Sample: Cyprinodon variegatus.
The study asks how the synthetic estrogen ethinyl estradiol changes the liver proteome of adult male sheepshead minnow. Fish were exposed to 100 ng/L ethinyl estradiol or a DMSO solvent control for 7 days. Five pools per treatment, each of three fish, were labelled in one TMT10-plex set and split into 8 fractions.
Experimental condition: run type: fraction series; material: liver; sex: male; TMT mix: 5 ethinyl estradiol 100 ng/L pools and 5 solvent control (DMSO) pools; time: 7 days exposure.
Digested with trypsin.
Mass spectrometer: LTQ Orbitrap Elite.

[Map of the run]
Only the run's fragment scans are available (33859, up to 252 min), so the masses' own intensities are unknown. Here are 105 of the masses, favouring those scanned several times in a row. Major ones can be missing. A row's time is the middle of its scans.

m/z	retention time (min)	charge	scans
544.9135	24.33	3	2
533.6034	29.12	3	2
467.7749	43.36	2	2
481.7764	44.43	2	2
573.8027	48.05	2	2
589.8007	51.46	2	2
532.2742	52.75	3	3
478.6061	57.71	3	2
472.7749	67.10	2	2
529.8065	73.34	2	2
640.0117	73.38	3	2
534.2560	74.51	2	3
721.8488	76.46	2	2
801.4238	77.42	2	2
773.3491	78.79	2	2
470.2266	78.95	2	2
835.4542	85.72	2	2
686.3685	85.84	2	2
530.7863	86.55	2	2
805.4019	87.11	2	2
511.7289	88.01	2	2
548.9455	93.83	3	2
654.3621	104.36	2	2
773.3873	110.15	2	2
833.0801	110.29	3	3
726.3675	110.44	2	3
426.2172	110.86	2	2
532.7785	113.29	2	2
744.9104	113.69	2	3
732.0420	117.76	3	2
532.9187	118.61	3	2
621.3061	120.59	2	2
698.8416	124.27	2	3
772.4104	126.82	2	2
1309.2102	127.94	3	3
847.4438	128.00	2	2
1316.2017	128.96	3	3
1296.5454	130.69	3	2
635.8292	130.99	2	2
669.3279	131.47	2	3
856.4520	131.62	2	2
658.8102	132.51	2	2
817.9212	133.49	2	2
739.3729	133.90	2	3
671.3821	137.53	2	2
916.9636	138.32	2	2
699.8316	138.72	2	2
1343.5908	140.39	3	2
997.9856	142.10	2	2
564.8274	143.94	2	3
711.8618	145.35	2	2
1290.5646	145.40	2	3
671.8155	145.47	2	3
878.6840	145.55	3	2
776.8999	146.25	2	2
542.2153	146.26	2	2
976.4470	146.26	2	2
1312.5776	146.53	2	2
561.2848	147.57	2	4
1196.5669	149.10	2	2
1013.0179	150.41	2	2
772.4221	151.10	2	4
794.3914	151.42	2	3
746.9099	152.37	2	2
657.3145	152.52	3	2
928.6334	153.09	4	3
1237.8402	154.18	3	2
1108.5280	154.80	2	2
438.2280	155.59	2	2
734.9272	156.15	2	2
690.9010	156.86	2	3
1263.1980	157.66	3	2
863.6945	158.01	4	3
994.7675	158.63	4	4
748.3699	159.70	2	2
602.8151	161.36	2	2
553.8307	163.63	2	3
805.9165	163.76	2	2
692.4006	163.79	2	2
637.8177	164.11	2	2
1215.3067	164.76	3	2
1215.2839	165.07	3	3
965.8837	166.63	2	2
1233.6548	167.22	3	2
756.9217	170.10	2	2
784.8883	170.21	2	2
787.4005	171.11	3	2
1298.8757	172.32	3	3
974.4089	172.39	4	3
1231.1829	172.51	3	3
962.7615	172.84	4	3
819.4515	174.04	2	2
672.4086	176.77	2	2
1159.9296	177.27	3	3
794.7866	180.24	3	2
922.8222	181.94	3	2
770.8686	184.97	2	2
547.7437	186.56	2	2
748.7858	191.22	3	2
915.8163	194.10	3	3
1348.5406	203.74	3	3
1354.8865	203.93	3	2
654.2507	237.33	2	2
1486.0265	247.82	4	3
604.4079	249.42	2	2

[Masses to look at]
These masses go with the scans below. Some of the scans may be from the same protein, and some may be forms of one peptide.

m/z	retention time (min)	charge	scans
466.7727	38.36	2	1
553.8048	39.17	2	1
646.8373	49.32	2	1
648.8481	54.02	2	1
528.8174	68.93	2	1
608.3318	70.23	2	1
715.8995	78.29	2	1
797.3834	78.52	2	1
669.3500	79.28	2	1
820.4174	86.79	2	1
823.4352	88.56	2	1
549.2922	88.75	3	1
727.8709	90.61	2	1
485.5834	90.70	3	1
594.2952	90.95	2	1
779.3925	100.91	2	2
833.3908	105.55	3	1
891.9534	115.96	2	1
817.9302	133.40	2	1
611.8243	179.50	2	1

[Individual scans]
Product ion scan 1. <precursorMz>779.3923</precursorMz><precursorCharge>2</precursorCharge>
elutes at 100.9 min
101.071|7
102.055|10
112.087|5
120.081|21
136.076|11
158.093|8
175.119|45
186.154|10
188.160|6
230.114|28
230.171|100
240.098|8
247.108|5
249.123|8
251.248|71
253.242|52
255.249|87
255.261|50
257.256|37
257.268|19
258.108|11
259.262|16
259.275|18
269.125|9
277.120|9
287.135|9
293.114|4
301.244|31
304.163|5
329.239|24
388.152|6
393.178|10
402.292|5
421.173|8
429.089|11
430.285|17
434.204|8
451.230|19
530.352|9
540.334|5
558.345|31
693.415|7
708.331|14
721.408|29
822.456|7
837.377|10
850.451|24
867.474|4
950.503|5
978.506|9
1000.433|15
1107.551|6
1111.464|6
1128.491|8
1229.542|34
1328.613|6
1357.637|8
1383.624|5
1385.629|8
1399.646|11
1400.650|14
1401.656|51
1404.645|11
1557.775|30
Peptide: [TMT6plex]-VTQYEQEFER
Match probability: 99%
Protein: Sorting nexin-1 (A0A3Q2CTD2)
Fragment annotation: 230.17 is cleaved tag, 175.12 is y(1), 1229.54 is y(9), 558.35 is b(3), 301.24 is a(1), 1557.78 is precursor, 721.41 is b(4), 850.45 is b(5), 329.24 is b(1), 120.08 is imm(F), 451.23 is y(3), 430.29 is b(2), 1000.43 is y(7), 708.33 is y(5), 136.08 is imm(Y), 102.06 is imm(E), 393.18 is int. TQY, 837.38 is y(6), 287.14 is y(2)-NH3, 530.35 is a(3), 978.51 is b(6), 1128.49 is y(8), 434.20 is y(3)-NH3, 421.17 is int. QYE, 158.09 is y(1)-NH3, 822.46 is a(5), 101.07 is imm(Q), 693.42 is a(4), 1111.46 is y(8)-NH3, 1107.55 is b(7), 112.09 is imm(R-NH3), 304.16 is y(2), 402.29 is a(2), 540.33 is b(3)-H2O

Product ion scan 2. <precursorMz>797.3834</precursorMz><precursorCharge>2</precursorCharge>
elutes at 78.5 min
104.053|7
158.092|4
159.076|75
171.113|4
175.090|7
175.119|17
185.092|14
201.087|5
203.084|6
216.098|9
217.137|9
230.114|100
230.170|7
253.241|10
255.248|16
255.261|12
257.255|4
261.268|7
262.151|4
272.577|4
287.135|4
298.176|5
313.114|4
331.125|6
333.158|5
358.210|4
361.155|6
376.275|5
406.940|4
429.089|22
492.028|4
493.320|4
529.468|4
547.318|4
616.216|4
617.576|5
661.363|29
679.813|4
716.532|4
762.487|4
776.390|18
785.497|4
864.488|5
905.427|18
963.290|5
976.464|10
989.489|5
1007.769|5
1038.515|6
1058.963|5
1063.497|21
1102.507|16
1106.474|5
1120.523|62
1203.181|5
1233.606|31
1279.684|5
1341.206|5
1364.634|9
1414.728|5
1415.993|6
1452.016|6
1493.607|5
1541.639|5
Peptide: SAAMLGSAEDNTALSR
Match probability: 99%
Protein: Sorting nexin-1 (A0A3Q2CTD2)
Fragment annotation: 230.11 is b(3), 159.08 is b(2), 1120.52 is y(11), 1233.61 is y(12), 661.36 is y(6), 1063.50 is y(10), 776.39 is y(7), 905.43 is y(8), 175.12 is y(1), 1102.51 is y(11)-H2O, 976.46 is y(9), 216.10 is int. NT, 104.05 is imm(M), 175.09 is int. AM-CO, 203.08 is int. AM, 331.13 is int. DNT, 361.16 is b(4), 333.16 is a(4), 201.09 is int. AE, 262.15 is y(2), 287.14 is int. NTA, 358.21 is y(3)-NH3, 158.09 is y(1)-NH3, 313.11 is int. DNT-H2O, 547.32 is y(5), 171.11 is int. LG

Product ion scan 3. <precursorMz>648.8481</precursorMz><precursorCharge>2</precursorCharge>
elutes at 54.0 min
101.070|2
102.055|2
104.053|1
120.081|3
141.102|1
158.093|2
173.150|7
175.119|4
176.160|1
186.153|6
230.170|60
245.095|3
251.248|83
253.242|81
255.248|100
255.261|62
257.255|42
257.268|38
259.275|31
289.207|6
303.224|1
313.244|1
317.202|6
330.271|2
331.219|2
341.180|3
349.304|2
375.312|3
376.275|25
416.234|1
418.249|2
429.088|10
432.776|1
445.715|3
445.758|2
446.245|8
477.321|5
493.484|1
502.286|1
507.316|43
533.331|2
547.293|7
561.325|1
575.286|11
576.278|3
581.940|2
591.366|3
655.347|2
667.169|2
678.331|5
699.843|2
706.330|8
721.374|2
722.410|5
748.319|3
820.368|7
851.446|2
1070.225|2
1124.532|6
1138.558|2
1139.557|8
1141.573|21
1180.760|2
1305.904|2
Peptide: [TMT6plex]-SEEMNTK[TMT6plex]
Match probability: 90%
Protein: EF-hand domain-containing protein (A0A3Q2DI71)
Fragment annotation: 230.17 is cleaved tag, 376.28 is y(1), 575.29 is b(3), 706.33 is b(4), 446.25 is b(2), 547.29 is a(3), 820.37 is b(5), 317.20 is b(1), 289.21 is a(1), 722.41 is y(4), 678.33 is a(4), 477.32 is y(2), 591.37 is y(3), 418.25 is a(2), 851.45 is y(5), 102.06 is imm(E), 104.05 is imm(M)

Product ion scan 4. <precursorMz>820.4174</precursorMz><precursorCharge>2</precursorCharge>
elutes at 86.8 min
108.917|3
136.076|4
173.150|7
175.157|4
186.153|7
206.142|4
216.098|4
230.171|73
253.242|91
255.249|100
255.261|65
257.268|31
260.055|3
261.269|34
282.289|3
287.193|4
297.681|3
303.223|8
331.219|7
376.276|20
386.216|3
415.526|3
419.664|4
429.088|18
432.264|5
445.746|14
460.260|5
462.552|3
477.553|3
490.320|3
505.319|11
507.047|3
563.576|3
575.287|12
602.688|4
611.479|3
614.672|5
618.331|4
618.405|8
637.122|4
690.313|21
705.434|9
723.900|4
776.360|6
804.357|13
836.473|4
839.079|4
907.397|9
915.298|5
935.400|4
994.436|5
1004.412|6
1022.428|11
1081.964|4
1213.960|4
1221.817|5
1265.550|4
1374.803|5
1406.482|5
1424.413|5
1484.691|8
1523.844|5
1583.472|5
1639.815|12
Peptide: [TMT6plex]-TEDDNMSLEK[TMT6plex]
Match probability: 99%
Protein: B box-type domain-containing protein (A0A3Q2CRF7)
Fragment annotation: 230.17 is cleaved tag, 690.31 is b(4), 376.28 is y(1), 804.36 is b(5), 575.29 is b(3), 1639.82 is precursor, 1022.43 is b(7), 505.32 is y(2), 705.43 is y(4), 907.40 is a(6), 618.41 is y(3), 303.22 is a(1), 331.22 is b(1), 1004.41 is b(7)-H2O, 776.36 is a(5), 460.26 is b(2), 994.44 is a(7), 432.26 is a(2), 935.40 is b(6), 836.47 is y(5)

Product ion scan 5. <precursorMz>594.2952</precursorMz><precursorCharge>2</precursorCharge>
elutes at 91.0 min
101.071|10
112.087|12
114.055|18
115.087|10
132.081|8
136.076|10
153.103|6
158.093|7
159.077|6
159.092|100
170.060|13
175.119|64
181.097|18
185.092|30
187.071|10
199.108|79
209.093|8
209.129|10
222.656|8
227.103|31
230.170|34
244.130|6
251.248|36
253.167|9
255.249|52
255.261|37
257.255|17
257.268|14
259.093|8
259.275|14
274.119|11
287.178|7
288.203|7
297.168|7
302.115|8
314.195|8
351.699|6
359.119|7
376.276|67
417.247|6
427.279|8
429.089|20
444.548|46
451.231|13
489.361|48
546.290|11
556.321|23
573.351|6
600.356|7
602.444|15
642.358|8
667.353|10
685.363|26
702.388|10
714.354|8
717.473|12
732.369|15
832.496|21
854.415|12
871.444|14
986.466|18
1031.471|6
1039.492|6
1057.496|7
Peptide: [Acetyl]-AADWEEIRR
Match probability: 99%
Protein: E3 UFM1-protein ligase 1 (A0A3Q2CWR1)
Fragment annotation: 159.09 is imm(W), 175.12 is y(1), 185.09 is b(2), 685.36 is y(5)-NH3, 556.32 is y(4)-NH3, 114.06 is b(1), 986.47 is y(7)-NH3, 871.44 is y(6)-NH3, 112.09 is imm(R-NH3), 702.39 is y(5), 427.28 is y(3)-NH3, 314.20 is y(2)-NH3, 158.09 is y(1)-NH3, 287.18 is y(4)²⁺, 351.70 is y(5)²⁺, 573.35 is y(4)

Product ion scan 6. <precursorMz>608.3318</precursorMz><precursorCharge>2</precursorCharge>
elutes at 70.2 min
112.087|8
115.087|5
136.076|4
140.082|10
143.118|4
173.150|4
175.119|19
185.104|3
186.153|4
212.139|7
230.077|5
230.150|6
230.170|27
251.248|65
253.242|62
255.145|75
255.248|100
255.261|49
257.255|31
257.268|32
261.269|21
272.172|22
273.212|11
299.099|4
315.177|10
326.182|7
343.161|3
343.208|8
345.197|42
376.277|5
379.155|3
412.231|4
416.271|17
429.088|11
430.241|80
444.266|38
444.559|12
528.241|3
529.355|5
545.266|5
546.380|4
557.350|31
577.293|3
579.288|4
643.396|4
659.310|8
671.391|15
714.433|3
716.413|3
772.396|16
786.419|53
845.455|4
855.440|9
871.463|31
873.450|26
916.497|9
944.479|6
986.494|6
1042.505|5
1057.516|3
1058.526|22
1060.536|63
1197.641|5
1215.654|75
Peptide: [TMT6plex]-DVLNDSAPR
Match probability: 99%
Protein: Glutamine--tRNA ligase (A0A3Q2GI66)
Fragment annotation: 430.24 is y(4), 1215.65 is precursor, 255.15 is y(2)-NH3, 786.42 is b(5), 345.20 is b(1), 444.27 is b(2), 557.35 is b(3), 871.46 is y(8), 230.17 is cleaved tag, 873.45 is b(6), 272.17 is y(2), 175.12 is y(1), 416.27 is a(2), 772.40 is y(7), 671.39 is b(4), 916.50 is a(7), 855.44 is b(6)-H2O, 343.21 is y(3), 112.09 is imm(R-NH3), 659.31 is y(6), 326.18 is y(3)-NH3, 944.48 is b(7), 230.08 is int. ND, 529.36 is a(3), 545.27 is y(5), 412.23 is y(4)-H2O, 845.46 is a(6), 643.40 is a(4), 528.24 is y(5)-NH3, 343.16 is int. LND

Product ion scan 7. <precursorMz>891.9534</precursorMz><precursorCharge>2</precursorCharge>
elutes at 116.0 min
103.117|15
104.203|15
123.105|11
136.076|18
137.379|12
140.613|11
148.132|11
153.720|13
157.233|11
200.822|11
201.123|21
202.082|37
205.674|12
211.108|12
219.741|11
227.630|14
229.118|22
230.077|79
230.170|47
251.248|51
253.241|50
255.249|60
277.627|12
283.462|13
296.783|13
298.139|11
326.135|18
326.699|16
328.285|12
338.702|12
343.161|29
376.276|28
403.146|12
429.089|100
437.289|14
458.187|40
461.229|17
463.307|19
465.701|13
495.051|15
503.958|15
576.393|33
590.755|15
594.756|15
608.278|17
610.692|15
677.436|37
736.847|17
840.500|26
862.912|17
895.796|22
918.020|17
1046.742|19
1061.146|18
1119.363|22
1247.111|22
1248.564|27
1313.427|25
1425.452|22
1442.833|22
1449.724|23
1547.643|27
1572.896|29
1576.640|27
Peptide: NDLDIEGGEYTLSK[TMT6plex]
Match probability: 99%
Protein: C3/C5 convertase (A0A3Q2CA44)
Fragment annotation: 230.08 is b(2), 230.17 is cleaved tag, 458.19 is b(4), 677.44 is y(4), 202.08 is a(2), 576.39 is y(3), 343.16 is b(3), 376.28 is y(1), 840.50 is y(5), 463.31 is y(2), 326.14 is b(3)-NH3, 136.08 is imm(Y)

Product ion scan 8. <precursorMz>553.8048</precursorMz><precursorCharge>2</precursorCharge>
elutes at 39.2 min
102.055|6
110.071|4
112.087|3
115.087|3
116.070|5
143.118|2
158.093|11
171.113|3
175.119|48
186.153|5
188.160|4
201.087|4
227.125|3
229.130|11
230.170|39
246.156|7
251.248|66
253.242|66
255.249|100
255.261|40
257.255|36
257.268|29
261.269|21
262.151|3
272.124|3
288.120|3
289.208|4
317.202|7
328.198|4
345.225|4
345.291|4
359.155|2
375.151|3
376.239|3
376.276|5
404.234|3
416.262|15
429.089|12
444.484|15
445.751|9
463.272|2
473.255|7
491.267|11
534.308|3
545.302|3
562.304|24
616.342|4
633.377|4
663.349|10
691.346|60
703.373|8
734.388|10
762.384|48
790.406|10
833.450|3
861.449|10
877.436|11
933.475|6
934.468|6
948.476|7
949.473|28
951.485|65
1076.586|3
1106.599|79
Peptide: [TMT6plex]-SSSAEAVAR
Match probability: 99%
Protein: Bridge-like lipid transfer protein family member 3B (A0A3Q2CWD6)
Fragment annotation: 1106.60 is precursor, 691.35 is b(5), 175.12 is y(1), 762.38 is b(6), 230.17 is cleaved tag, 562.30 is b(4), 416.26 is y(4), 229.13 is y(2)-NH3, 158.09 is y(1)-NH3, 491.27 is b(3), 790.41 is y(8), 861.45 is b(7), 663.35 is a(5), 734.39 is a(6), 703.37 is y(7), 317.20 is b(1), 473.26 is b(3)-H2O, 246.16 is y(2), 102.06 is imm(E), 289.21 is a(1), 616.34 is y(6), 328.20 is y(3)-NH3, 345.23 is y(3), 534.31 is a(4), 112.09 is imm(R-NH3), 376.24 is a(2), 375.15 is int. SSAE, 272.12 is int. AEA, 545.30 is y(5), 404.23 is b(2), 288.12 is int. SAE, 359.16 is int. SAEA, 463.27 is a(3)

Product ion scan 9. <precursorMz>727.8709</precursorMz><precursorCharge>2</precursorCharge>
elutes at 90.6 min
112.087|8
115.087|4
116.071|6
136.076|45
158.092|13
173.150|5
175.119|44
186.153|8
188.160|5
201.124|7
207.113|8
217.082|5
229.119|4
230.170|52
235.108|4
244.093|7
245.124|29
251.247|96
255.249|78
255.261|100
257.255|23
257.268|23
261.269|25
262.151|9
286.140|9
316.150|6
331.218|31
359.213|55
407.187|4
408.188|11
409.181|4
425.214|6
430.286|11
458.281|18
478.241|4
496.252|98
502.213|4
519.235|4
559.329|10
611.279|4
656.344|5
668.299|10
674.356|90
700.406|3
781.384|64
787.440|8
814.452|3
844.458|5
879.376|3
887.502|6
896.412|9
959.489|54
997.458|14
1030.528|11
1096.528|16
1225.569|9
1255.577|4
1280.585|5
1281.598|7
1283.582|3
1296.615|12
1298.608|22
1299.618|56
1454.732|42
Peptide: [TMT6plex]-EVTDIGDAYSR
Match probability: 99%
Protein: Beta-hexosaminidase (A0A3Q2CRX3)
Fragment annotation: 496.25 is y(4), 674.36 is b(4), 781.38 is y(7), 359.21 is b(1), 959.49 is b(7), 230.17 is cleaved tag, 136.08 is imm(Y), 175.12 is y(1), 1454.73 is precursor, 331.22 is a(1), 245.12 is y(2)-NH3, 458.28 is b(2), 1096.53 is y(10), 997.46 is y(9), 158.09 is y(1)-NH3, 408.19 is y(3)-NH3, 1030.53 is b(8), 430.29 is a(2), 668.30 is y(6), 559.33 is b(3), 262.15 is y(2), 896.41 is y(8), 286.14 is int. DIG, 787.44 is b(5), 207.11 is int. AY-CO, 112.09 is imm(R-NH3), 201.12 is int. VT, 244.09 is int. GDA, 316.15 is int. VTD, 425.21 is y(3), 844.46 is b(6), 656.34 is b(4)-H2O, 217.08 is int. TD, 478.24 is y(4)-H2O, 235.11 is int. AY, 229.12 is int. DI, 611.28 is y(5), 879.38 is y(8)-NH3

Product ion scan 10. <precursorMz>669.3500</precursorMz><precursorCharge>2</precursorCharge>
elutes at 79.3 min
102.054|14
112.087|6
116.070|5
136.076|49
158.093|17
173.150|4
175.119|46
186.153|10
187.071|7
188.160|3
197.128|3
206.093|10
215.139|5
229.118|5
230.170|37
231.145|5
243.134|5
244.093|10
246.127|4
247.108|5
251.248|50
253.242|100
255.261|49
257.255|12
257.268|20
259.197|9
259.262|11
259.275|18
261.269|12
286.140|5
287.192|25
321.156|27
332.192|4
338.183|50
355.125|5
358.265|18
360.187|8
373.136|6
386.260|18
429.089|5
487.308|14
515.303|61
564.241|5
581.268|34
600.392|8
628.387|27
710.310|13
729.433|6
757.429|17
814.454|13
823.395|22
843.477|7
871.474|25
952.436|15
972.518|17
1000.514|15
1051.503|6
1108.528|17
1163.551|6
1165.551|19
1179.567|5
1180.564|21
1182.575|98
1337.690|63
Peptide: [TMT6plex]-GVEIEGGEYR
Match probability: 99%
Protein: a variant or close relative of C3/C5 convertase (A0A3Q2CA44)
Fragment annotation: 1337.69 is precursor, 515.30 is b(3), 338.18 is y(2), 136.08 is imm(Y), 175.12 is y(1), 230.17 is cleaved tag, 581.27 is y(5), 321.16 is y(2)-NH3, 628.39 is b(4), 871.47 is b(7), 287.19 is b(1), 823.40 is y(7), 358.27 is a(2), 386.26 is b(2), 972.52 is a(8), 757.43 is b(5), 158.09 is y(1)-NH3, 952.44 is y(8), 1000.51 is b(8), 102.05 is imm(E), 487.31 is a(3), 814.45 is b(6), 710.31 is y(6), 244.09 is int. EGG, 259.20 is a(1), 600.39 is a(4), 843.48 is a(7), 187.07 is int. EG, 1051.50 is y(9), 112.09 is imm(R-NH3), 729.43 is a(5), 373.14 is int. EGGE, 215.14 is int. EI-CO, 243.13 is int. EI, 564.24 is y(5)-NH3, 229.12 is int. VE

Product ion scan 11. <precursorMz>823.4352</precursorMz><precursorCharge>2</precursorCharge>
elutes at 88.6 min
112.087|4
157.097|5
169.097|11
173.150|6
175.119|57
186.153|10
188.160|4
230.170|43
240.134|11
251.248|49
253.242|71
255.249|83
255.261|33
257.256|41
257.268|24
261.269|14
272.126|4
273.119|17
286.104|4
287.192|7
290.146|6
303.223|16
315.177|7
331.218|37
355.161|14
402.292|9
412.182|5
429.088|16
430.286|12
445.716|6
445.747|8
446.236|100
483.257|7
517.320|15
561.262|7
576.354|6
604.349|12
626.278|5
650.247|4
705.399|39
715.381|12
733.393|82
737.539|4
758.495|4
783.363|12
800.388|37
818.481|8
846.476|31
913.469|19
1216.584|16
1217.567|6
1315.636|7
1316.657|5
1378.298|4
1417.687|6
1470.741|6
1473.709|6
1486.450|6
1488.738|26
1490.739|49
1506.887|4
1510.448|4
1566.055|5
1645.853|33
Peptide: [TMT6plex]-TVSSEIPAADGVDR
Match probability: 99%
Protein: Amine oxidase (A0A3Q2EA73)
Fragment annotation: 446.24 is y(4), 733.39 is b(5), 175.12 is y(1), 230.17 is cleaved tag, 705.40 is a(5), 800.39 is y(8), 331.22 is b(1), 1645.85 is precursor, 846.48 is b(6), 913.47 is y(9), 273.12 is y(2)-NH3, 1216.58 is y(12), 303.22 is a(1), 517.32 is b(3), 355.16 is int. PAAD, 783.36 is y(8)-NH3, 604.35 is b(4), 715.38 is b(5)-H2O, 430.29 is b(2), 169.10 is int. PA, 240.13 is int. PAA, 402.29 is a(2), 818.48 is a(6), 561.26 is y(5), 290.15 is y(2), 576.35 is a(4), 157.10 is int. GV, 412.18 is int. PAADG, 272.13 is int. DGV, 112.09 is imm(R-NH3)

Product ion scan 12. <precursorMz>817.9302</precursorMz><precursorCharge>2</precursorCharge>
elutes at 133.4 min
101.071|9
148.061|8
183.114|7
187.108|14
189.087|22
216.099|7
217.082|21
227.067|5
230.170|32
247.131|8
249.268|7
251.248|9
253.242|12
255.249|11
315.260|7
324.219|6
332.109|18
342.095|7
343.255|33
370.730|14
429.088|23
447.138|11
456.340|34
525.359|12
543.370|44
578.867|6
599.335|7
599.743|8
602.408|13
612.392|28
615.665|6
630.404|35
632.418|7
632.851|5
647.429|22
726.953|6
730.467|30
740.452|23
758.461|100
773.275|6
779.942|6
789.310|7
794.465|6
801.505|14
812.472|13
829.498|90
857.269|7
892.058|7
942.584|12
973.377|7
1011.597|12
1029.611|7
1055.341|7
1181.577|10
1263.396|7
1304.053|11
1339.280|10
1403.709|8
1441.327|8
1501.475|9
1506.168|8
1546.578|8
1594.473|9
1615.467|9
Peptide: [TMT6plex]-IISSQALSEDDVE
Match probability: 90%
Protein: Translocase of outer mitochondrial membrane 20b (A0A3Q2DPD4)
Fragment annotation: 758.46 is b(5), 829.50 is b(6), 543.37 is b(3), 630.40 is b(4), 456.34 is b(2), 343.26 is b(1), 230.17 is cleaved tag, 730.47 is a(5), 612.39 is b(4)-H2O, 740.45 is b(5)-H2O, 189.09 is int. SE-CO, 217.08 is int. SE, 332.11 is int. SED, 801.51 is a(6), 602.41 is a(4), 812.47 is b(6)-NH3, 1011.60 is b(8)-H2O, 942.58 is b(7), 525.36 is b(3)-H2O, 447.14 is int. SEDD, 101.07 is imm(Q), 148.06 is y(1), 247.13 is y(2), 315.26 is a(1), 216.10 is int. SQ, 1029.61 is b(8)

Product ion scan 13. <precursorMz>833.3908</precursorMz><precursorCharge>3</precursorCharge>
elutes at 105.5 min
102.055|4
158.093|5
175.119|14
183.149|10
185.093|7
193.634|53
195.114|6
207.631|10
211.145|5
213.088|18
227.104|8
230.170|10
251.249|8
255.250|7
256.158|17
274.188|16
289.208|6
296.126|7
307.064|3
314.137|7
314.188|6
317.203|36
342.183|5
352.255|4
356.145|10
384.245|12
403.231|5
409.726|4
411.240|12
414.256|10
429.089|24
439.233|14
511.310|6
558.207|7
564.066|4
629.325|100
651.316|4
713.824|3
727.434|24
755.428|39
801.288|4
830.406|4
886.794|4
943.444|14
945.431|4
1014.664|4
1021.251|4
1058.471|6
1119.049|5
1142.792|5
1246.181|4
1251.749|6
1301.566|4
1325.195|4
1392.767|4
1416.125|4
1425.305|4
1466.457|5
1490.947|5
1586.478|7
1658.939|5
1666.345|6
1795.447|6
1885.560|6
Peptide: [TMT6plex]-SPPPFPDTEDQDAQDPEEVR
Match probability: 99%
Protein: Sorting nexin-1 (A0A3Q2CTD2)
Fragment annotation: 629.33 is y(5), 755.43 is b(5), 317.20 is b(1), 727.43 is a(5), 274.19 is y(2), 439.23 is int. PPPF, 175.12 is y(1), 943.44 is y(8), 414.26 is b(2), 230.17 is cleaved tag, 356.15 is int. PEE, 558.21 is int. PDTED, 296.13 is int. PDT-H2O, 314.14 is int. PDT, 1058.47 is y(9), 289.21 is a(1), 511.31 is b(3), 158.09 is y(1)-NH3, 403.23 is y(3), 342.18 is int. PPF, 1301.57 is y(11), 102.06 is imm(E), 651.32 is int. PPPFPD

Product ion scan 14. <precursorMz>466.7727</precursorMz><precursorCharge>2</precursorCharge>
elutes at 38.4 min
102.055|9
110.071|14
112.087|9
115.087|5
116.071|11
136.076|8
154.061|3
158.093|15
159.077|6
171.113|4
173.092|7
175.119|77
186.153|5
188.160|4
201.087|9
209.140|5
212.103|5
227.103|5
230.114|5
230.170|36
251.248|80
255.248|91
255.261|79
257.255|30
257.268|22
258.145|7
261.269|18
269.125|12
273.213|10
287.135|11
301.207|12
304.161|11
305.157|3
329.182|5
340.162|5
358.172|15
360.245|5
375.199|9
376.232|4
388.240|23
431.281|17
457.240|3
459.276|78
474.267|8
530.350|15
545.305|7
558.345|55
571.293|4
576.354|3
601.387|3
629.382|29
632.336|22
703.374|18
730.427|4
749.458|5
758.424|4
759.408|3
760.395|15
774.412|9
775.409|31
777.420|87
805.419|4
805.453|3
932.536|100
Peptide: [TMT6plex]-ASAVAER
Match probability: 90%
Protein: Beta-hexosaminidase (A0A3Q2CRX3)
Fragment annotation: 932.54 is precursor, 459.28 is b(3), 175.12 is y(1), 558.35 is b(4), 230.17 is cleaved tag, 629.38 is b(5), 388.24 is b(2), 632.34 is y(6), 431.28 is a(3), 158.09 is y(1)-NH3, 530.35 is a(4), 358.17 is y(3)-NH3, 301.21 is b(1), 304.16 is y(2), 287.14 is y(2)-NH3, 273.21 is a(1), 102.06 is imm(E), 375.20 is y(3), 112.09 is imm(R-NH3), 474.27 is y(4), 258.15 is int. SAV, 545.31 is y(5), 360.25 is a(2), 329.18 is int. SAVA, 730.43 is a(6), 758.42 is b(6), 601.39 is a(5), 457.24 is y(4)-NH3

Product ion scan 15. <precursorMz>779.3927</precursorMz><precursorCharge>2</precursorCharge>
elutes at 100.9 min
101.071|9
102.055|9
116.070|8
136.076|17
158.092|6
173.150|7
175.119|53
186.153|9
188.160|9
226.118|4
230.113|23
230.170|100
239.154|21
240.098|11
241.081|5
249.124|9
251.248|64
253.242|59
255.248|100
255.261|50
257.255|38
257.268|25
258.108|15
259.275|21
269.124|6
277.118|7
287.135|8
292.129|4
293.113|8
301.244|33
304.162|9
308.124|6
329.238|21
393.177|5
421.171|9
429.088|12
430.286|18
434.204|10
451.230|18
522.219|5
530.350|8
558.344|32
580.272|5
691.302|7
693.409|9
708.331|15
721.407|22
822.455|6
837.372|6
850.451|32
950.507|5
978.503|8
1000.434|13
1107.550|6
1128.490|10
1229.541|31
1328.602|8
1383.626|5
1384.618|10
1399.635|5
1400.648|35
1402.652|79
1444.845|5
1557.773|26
The same precursor as scan 1 and at about the same time. Recurring here: that scan's y(1), y(2), y(3), y(5), y(6), y(7), y(8) and y(9).
Peptide: [TMT6plex]-VTQYEQEFER
Match probability: 99%
Protein: Sorting nexin-1 (A0A3Q2CTD2)
Fragment annotation: 230.17 is cleaved tag, 175.12 is y(1), 301.24 is a(1), 558.34 is b(3), 850.45 is b(5), 1229.54 is y(9), 1557.77 is precursor, 721.41 is b(4), 329.24 is b(1), 430.29 is b(2), 451.23 is y(3), 136.08 is imm(Y), 708.33 is y(5), 1000.43 is y(7), 434.20 is y(3)-NH3, 1128.49 is y(8), 102.06 is imm(E), 101.07 is imm(Q), 421.17 is int. QYE, 693.41 is a(4), 304.16 is y(2), 978.50 is b(6), 530.35 is a(3), 287.14 is y(2)-NH3, 691.30 is y(5)-NH3, 822.46 is a(5), 837.37 is y(6), 1107.55 is b(7), 158.09 is y(1)-NH3, 393.18 is int. TQY, 580.27 is y(4), 950.51 is a(6), 522.22 is int. TQYE

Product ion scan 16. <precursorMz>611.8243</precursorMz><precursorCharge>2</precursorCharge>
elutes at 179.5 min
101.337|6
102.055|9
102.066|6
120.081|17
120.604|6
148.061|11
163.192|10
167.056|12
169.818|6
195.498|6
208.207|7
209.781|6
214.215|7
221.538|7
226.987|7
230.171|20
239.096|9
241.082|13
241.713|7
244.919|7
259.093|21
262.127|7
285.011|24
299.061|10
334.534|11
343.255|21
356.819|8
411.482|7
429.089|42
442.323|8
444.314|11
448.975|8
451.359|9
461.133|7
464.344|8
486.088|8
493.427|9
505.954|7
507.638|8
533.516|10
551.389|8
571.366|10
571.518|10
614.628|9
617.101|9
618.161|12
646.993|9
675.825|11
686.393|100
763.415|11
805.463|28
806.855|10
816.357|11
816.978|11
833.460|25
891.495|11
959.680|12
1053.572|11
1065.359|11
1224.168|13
Peptide: [TMT6plex]-LVEDFLEE
Match probability: 85%
Protein: Biphenyl hydrolase like (BPHL, A0A3Q2G0Q8)
Fragment annotation: 686.39 is b(4), 805.46 is a(5), 833.46 is b(5), 259.09 is y(2)-H2O, 343.26 is b(1), 230.17 is cleaved tag, 120.08 is imm(F), 148.06 is y(1), 571.37 is b(3), 102.06 is imm(E), 442.32 is b(2)

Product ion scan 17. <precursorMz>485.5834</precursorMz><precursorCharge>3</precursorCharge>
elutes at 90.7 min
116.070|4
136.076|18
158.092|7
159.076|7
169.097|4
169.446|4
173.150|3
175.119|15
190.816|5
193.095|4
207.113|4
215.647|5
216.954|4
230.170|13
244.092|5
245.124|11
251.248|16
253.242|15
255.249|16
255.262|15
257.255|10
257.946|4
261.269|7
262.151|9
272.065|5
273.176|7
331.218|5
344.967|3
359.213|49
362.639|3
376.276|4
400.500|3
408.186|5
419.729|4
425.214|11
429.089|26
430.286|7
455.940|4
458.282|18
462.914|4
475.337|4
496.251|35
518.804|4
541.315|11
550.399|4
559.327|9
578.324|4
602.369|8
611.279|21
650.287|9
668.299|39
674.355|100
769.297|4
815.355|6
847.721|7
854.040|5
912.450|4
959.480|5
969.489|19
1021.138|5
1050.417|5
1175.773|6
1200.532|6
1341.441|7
Same neutral mass as scan 9, in a different charge state and at about the same time. Shared peaks include that scan's b(4), b(7), y(1), y(2), y(3), y(4), y(5) and y(6).
Peptide: [TMT6plex]-EVTDIGDAYSR
Match probability: 99%
Protein: Beta-hexosaminidase (A0A3Q2CRX3)
Fragment annotation: 674.36 is b(4), 359.21 is b(1), 668.30 is y(6), 496.25 is y(4), 611.28 is y(5), 458.28 is b(2), 136.08 is imm(Y), 175.12 is y(1), 230.17 is cleaved tag, 541.32 is b(3)-H2O, 245.12 is y(2)-NH3, 425.21 is y(3), 262.15 is y(2), 650.29 is y(6)-H2O, 559.33 is b(3), 158.09 is y(1)-NH3, 430.29 is a(2), 331.22 is a(1), 408.19 is y(3)-NH3, 244.09 is int. GDA, 959.48 is b(7)

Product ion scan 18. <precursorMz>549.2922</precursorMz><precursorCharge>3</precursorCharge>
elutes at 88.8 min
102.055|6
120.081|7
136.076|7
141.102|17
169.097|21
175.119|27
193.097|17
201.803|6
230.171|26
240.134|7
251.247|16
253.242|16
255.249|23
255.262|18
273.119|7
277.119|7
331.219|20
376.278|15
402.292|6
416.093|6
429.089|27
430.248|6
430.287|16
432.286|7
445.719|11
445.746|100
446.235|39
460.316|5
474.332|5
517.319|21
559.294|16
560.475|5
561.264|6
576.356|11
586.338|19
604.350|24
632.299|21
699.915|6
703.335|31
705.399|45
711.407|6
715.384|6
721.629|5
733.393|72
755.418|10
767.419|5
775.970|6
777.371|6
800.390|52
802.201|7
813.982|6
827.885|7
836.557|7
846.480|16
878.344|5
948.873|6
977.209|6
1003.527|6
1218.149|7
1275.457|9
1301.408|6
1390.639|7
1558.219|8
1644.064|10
The same neutral mass as scan 11, in a different charge state and at about the same time. The peaks in common include scan 11's b(3), b(4), b(5), b(6), y(1), y(4), y(5) and y(8).
Peptide: [TMT6plex]-TVSSEIPAADGVDR
Match probability: 99%
Protein: Amine oxidase (A0A3Q2EA73)
Fragment annotation: 733.39 is b(5), 800.39 is y(8), 705.40 is a(5), 446.24 is y(4), 703.34 is y(7), 175.12 is y(1), 230.17 is cleaved tag, 604.35 is b(4), 517.32 is b(3), 632.30 is y(6), 331.22 is b(1), 586.34 is b(4)-H2O, 846.48 is b(6), 430.29 is b(2), 576.36 is a(4), 240.13 is int. PAA, 273.12 is y(2)-NH3, 102.06 is imm(E), 402.29 is a(2), 561.26 is y(5), 715.38 is b(5)-H2O

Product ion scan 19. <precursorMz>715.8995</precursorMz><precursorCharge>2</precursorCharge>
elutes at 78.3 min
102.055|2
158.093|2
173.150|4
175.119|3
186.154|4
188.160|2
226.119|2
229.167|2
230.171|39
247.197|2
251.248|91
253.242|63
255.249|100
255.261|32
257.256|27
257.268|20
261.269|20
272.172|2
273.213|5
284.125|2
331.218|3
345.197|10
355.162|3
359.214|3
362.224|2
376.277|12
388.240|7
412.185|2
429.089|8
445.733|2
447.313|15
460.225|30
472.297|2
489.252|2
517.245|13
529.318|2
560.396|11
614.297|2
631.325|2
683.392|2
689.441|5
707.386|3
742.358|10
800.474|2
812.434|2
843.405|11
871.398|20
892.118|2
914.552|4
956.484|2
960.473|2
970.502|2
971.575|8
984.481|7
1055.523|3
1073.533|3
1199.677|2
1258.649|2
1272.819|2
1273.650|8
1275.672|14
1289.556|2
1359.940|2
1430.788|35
Peptide: [TMT6plex]-DDGPQELAK[TMT6plex]
Match probability: 99%
Protein: Sorbitol dehydrogenase (A0A3Q2EBA6)
Fragment annotation: 230.17 is cleaved tag, 1430.79 is precursor, 460.23 is b(2), 871.40 is b(6), 447.31 is y(2), 517.25 is b(3), 376.28 is y(1), 843.41 is a(6), 560.40 is y(3), 742.36 is b(5), 345.20 is b(1), 971.58 is y(7), 984.48 is b(7), 689.44 is y(4), 914.55 is y(6), 1055.52 is b(8), 355.16 is int. PQE, 707.39 is precursor-NH3²⁺, 489.25 is a(3), 956.48 is a(7), 614.30 is b(4), 800.47 is y(5)-NH3, 412.19 is int. GPQE, 102.06 is imm(E)

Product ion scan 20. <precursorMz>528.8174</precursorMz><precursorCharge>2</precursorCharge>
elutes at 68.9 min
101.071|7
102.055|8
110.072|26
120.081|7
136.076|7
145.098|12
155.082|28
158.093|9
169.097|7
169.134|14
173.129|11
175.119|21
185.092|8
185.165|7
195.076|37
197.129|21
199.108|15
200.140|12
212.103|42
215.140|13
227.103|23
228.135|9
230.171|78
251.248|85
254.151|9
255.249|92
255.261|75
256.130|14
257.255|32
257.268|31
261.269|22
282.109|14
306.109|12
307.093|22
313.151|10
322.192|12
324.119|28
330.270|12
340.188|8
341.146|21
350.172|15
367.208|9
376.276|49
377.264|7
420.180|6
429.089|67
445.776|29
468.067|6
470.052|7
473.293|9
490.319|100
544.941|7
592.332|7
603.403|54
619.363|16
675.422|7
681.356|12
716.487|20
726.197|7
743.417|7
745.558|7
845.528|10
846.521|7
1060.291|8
Peptide: NPELINK[TMT6plex]
Match probability: 98%
Protein: Biphenyl hydrolase like (BPHL, A0A3Q2G0Q8)
Fragment annotation: 490.32 is y(2), 230.17 is cleaved tag, 603.40 is y(3), 376.28 is y(1), 212.10 is b(2), 195.08 is b(2)-NH3, 324.12 is b(3)-NH3, 341.15 is b(3), 716.49 is y(4), 681.36 is b(6), 845.53 is y(5), 313.15 is a(3), 473.29 is y(2)-NH3, 340.19 is int. PEL, 102.06 is imm(E)

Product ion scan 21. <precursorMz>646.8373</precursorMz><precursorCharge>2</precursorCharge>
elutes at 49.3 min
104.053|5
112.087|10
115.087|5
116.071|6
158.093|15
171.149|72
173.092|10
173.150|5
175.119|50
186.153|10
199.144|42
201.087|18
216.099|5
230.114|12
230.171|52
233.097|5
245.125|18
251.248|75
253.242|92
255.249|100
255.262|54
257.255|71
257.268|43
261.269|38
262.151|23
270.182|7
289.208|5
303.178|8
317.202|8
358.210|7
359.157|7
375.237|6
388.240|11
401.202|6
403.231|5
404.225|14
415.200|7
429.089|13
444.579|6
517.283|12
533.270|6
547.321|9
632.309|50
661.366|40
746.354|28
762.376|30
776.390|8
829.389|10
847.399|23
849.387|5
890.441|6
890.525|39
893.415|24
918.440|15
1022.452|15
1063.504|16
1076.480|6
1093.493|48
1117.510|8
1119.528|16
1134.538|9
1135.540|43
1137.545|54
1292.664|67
Compared with scan 2, the neutral mass is about 301.09 Da lighter. The peaks in common include scan 2's y(1), y(2), y(5), y(6) and y(7).
Peptide: [TMT6plex]-SAEDNTALSR
Match probability: 99%
Protein: Sorting nexin-1 (A0A3Q2CTD2)
Fragment annotation: 1292.66 is precursor, 230.17 is cleaved tag, 175.12 is y(1), 632.31 is b(4), 661.37 is y(6), 746.35 is b(5), 847.40 is b(6), 262.15 is y(2), 245.13 is y(2)-NH3, 158.09 is y(1)-NH3, 918.44 is b(7), 517.28 is b(3), 388.24 is b(2), 829.39 is b(6)-H2O, 112.09 is imm(R-NH3), 547.32 is y(5), 317.20 is b(1), 776.39 is y(7), 358.21 is y(3)-NH3, 890.44 is a(7), 375.24 is y(3), 289.21 is a(1)

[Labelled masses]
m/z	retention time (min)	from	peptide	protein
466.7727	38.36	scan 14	[TMT6plex]-ASAVAER	Beta-hexosaminidase (A0A3Q2CRX3)
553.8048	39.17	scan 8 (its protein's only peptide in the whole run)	[TMT6plex]-SSSAEAVAR	Bridge-like lipid transfer protein family member 3B (A0A3Q2CWD6) (rests on one peptide)
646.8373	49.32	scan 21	[TMT6plex]-SAEDNTALSR	Sorting nexin-1 (A0A3Q2CTD2)
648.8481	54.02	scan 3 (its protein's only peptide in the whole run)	[TMT6plex]-SEEMNTK[TMT6plex]	EF-hand domain-containing protein (A0A3Q2DI71) (rests on one peptide)
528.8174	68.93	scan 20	NPELINK[TMT6plex]	BPHL
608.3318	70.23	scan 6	[TMT6plex]-DVLNDSAPR	Glutamine--tRNA ligase (A0A3Q2GI66)
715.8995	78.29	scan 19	[TMT6plex]-DDGPQELAK[TMT6plex]	Sorbitol dehydrogenase (A0A3Q2EBA6)
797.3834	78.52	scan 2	SAAMLGSAEDNTALSR	Sorting nexin-1 (A0A3Q2CTD2)
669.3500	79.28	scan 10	[TMT6plex]-GVEIEGGEYR	a variant or close relative of C3/C5 convertase (A0A3Q2CA44)
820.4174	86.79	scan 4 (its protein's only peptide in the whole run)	[TMT6plex]-TEDDNMSLEK[TMT6plex]	B box-type domain-containing protein (A0A3Q2CRF7) (rests on one peptide)
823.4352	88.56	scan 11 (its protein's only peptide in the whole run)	[TMT6plex]-TVSSEIPAADGVDR	Amine oxidase (A0A3Q2EA73) (rests on one peptide)
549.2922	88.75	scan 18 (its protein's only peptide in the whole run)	[TMT6plex]-TVSSEIPAADGVDR	Amine oxidase (A0A3Q2EA73) (rests on one peptide)
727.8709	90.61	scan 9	[TMT6plex]-EVTDIGDAYSR	Beta-hexosaminidase (A0A3Q2CRX3)
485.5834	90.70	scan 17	[TMT6plex]-EVTDIGDAYSR	Beta-hexosaminidase (A0A3Q2CRX3)
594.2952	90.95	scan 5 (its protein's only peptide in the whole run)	[Acetyl]-AADWEEIRR	E3 UFM1-protein ligase 1 (A0A3Q2CWR1) (rests on one peptide)
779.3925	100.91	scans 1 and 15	[TMT6plex]-VTQYEQEFER	Sorting nexin-1 (A0A3Q2CTD2)
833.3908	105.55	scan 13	[TMT6plex]-SPPPFPDTEDQDAQDPEEVR	Sorting nexin-1 (A0A3Q2CTD2)
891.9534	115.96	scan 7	NDLDIEGGEYTLSK[TMT6plex]	C3/C5 convertase (A0A3Q2CA44)
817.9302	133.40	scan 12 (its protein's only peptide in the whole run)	[TMT6plex]-IISSQALSEDDVE	Translocase of outer mitochondrial membrane 20b (A0A3Q2DPD4) (rests on one peptide)
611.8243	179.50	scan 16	[TMT6plex]-LVEDFLEE	BPHL

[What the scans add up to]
- Scans 1, 2, 13, 15 and 21: 4 peptides of Sorting nexin-1 (A0A3Q2CTD2). These scans cover residues 8-27, 567-582 and 677-686 of its 739 residues.
- Scans 7 and 10: 2 peptides of C3/C5 convertase (A0A3Q2CA44) or of its close relatives.
- Scans 9, 14 and 17: 2 peptides of Beta-hexosaminidase (A0A3Q2CRX3). These scans cover residues 494-500 and 506-516 of its 546 residues.
- Scans 16 and 20: 2 peptides of Biphenyl hydrolase like (BPHL, A0A3Q2G0Q8). These scans cover residues 144-150 and 277-284 of its 284 residues.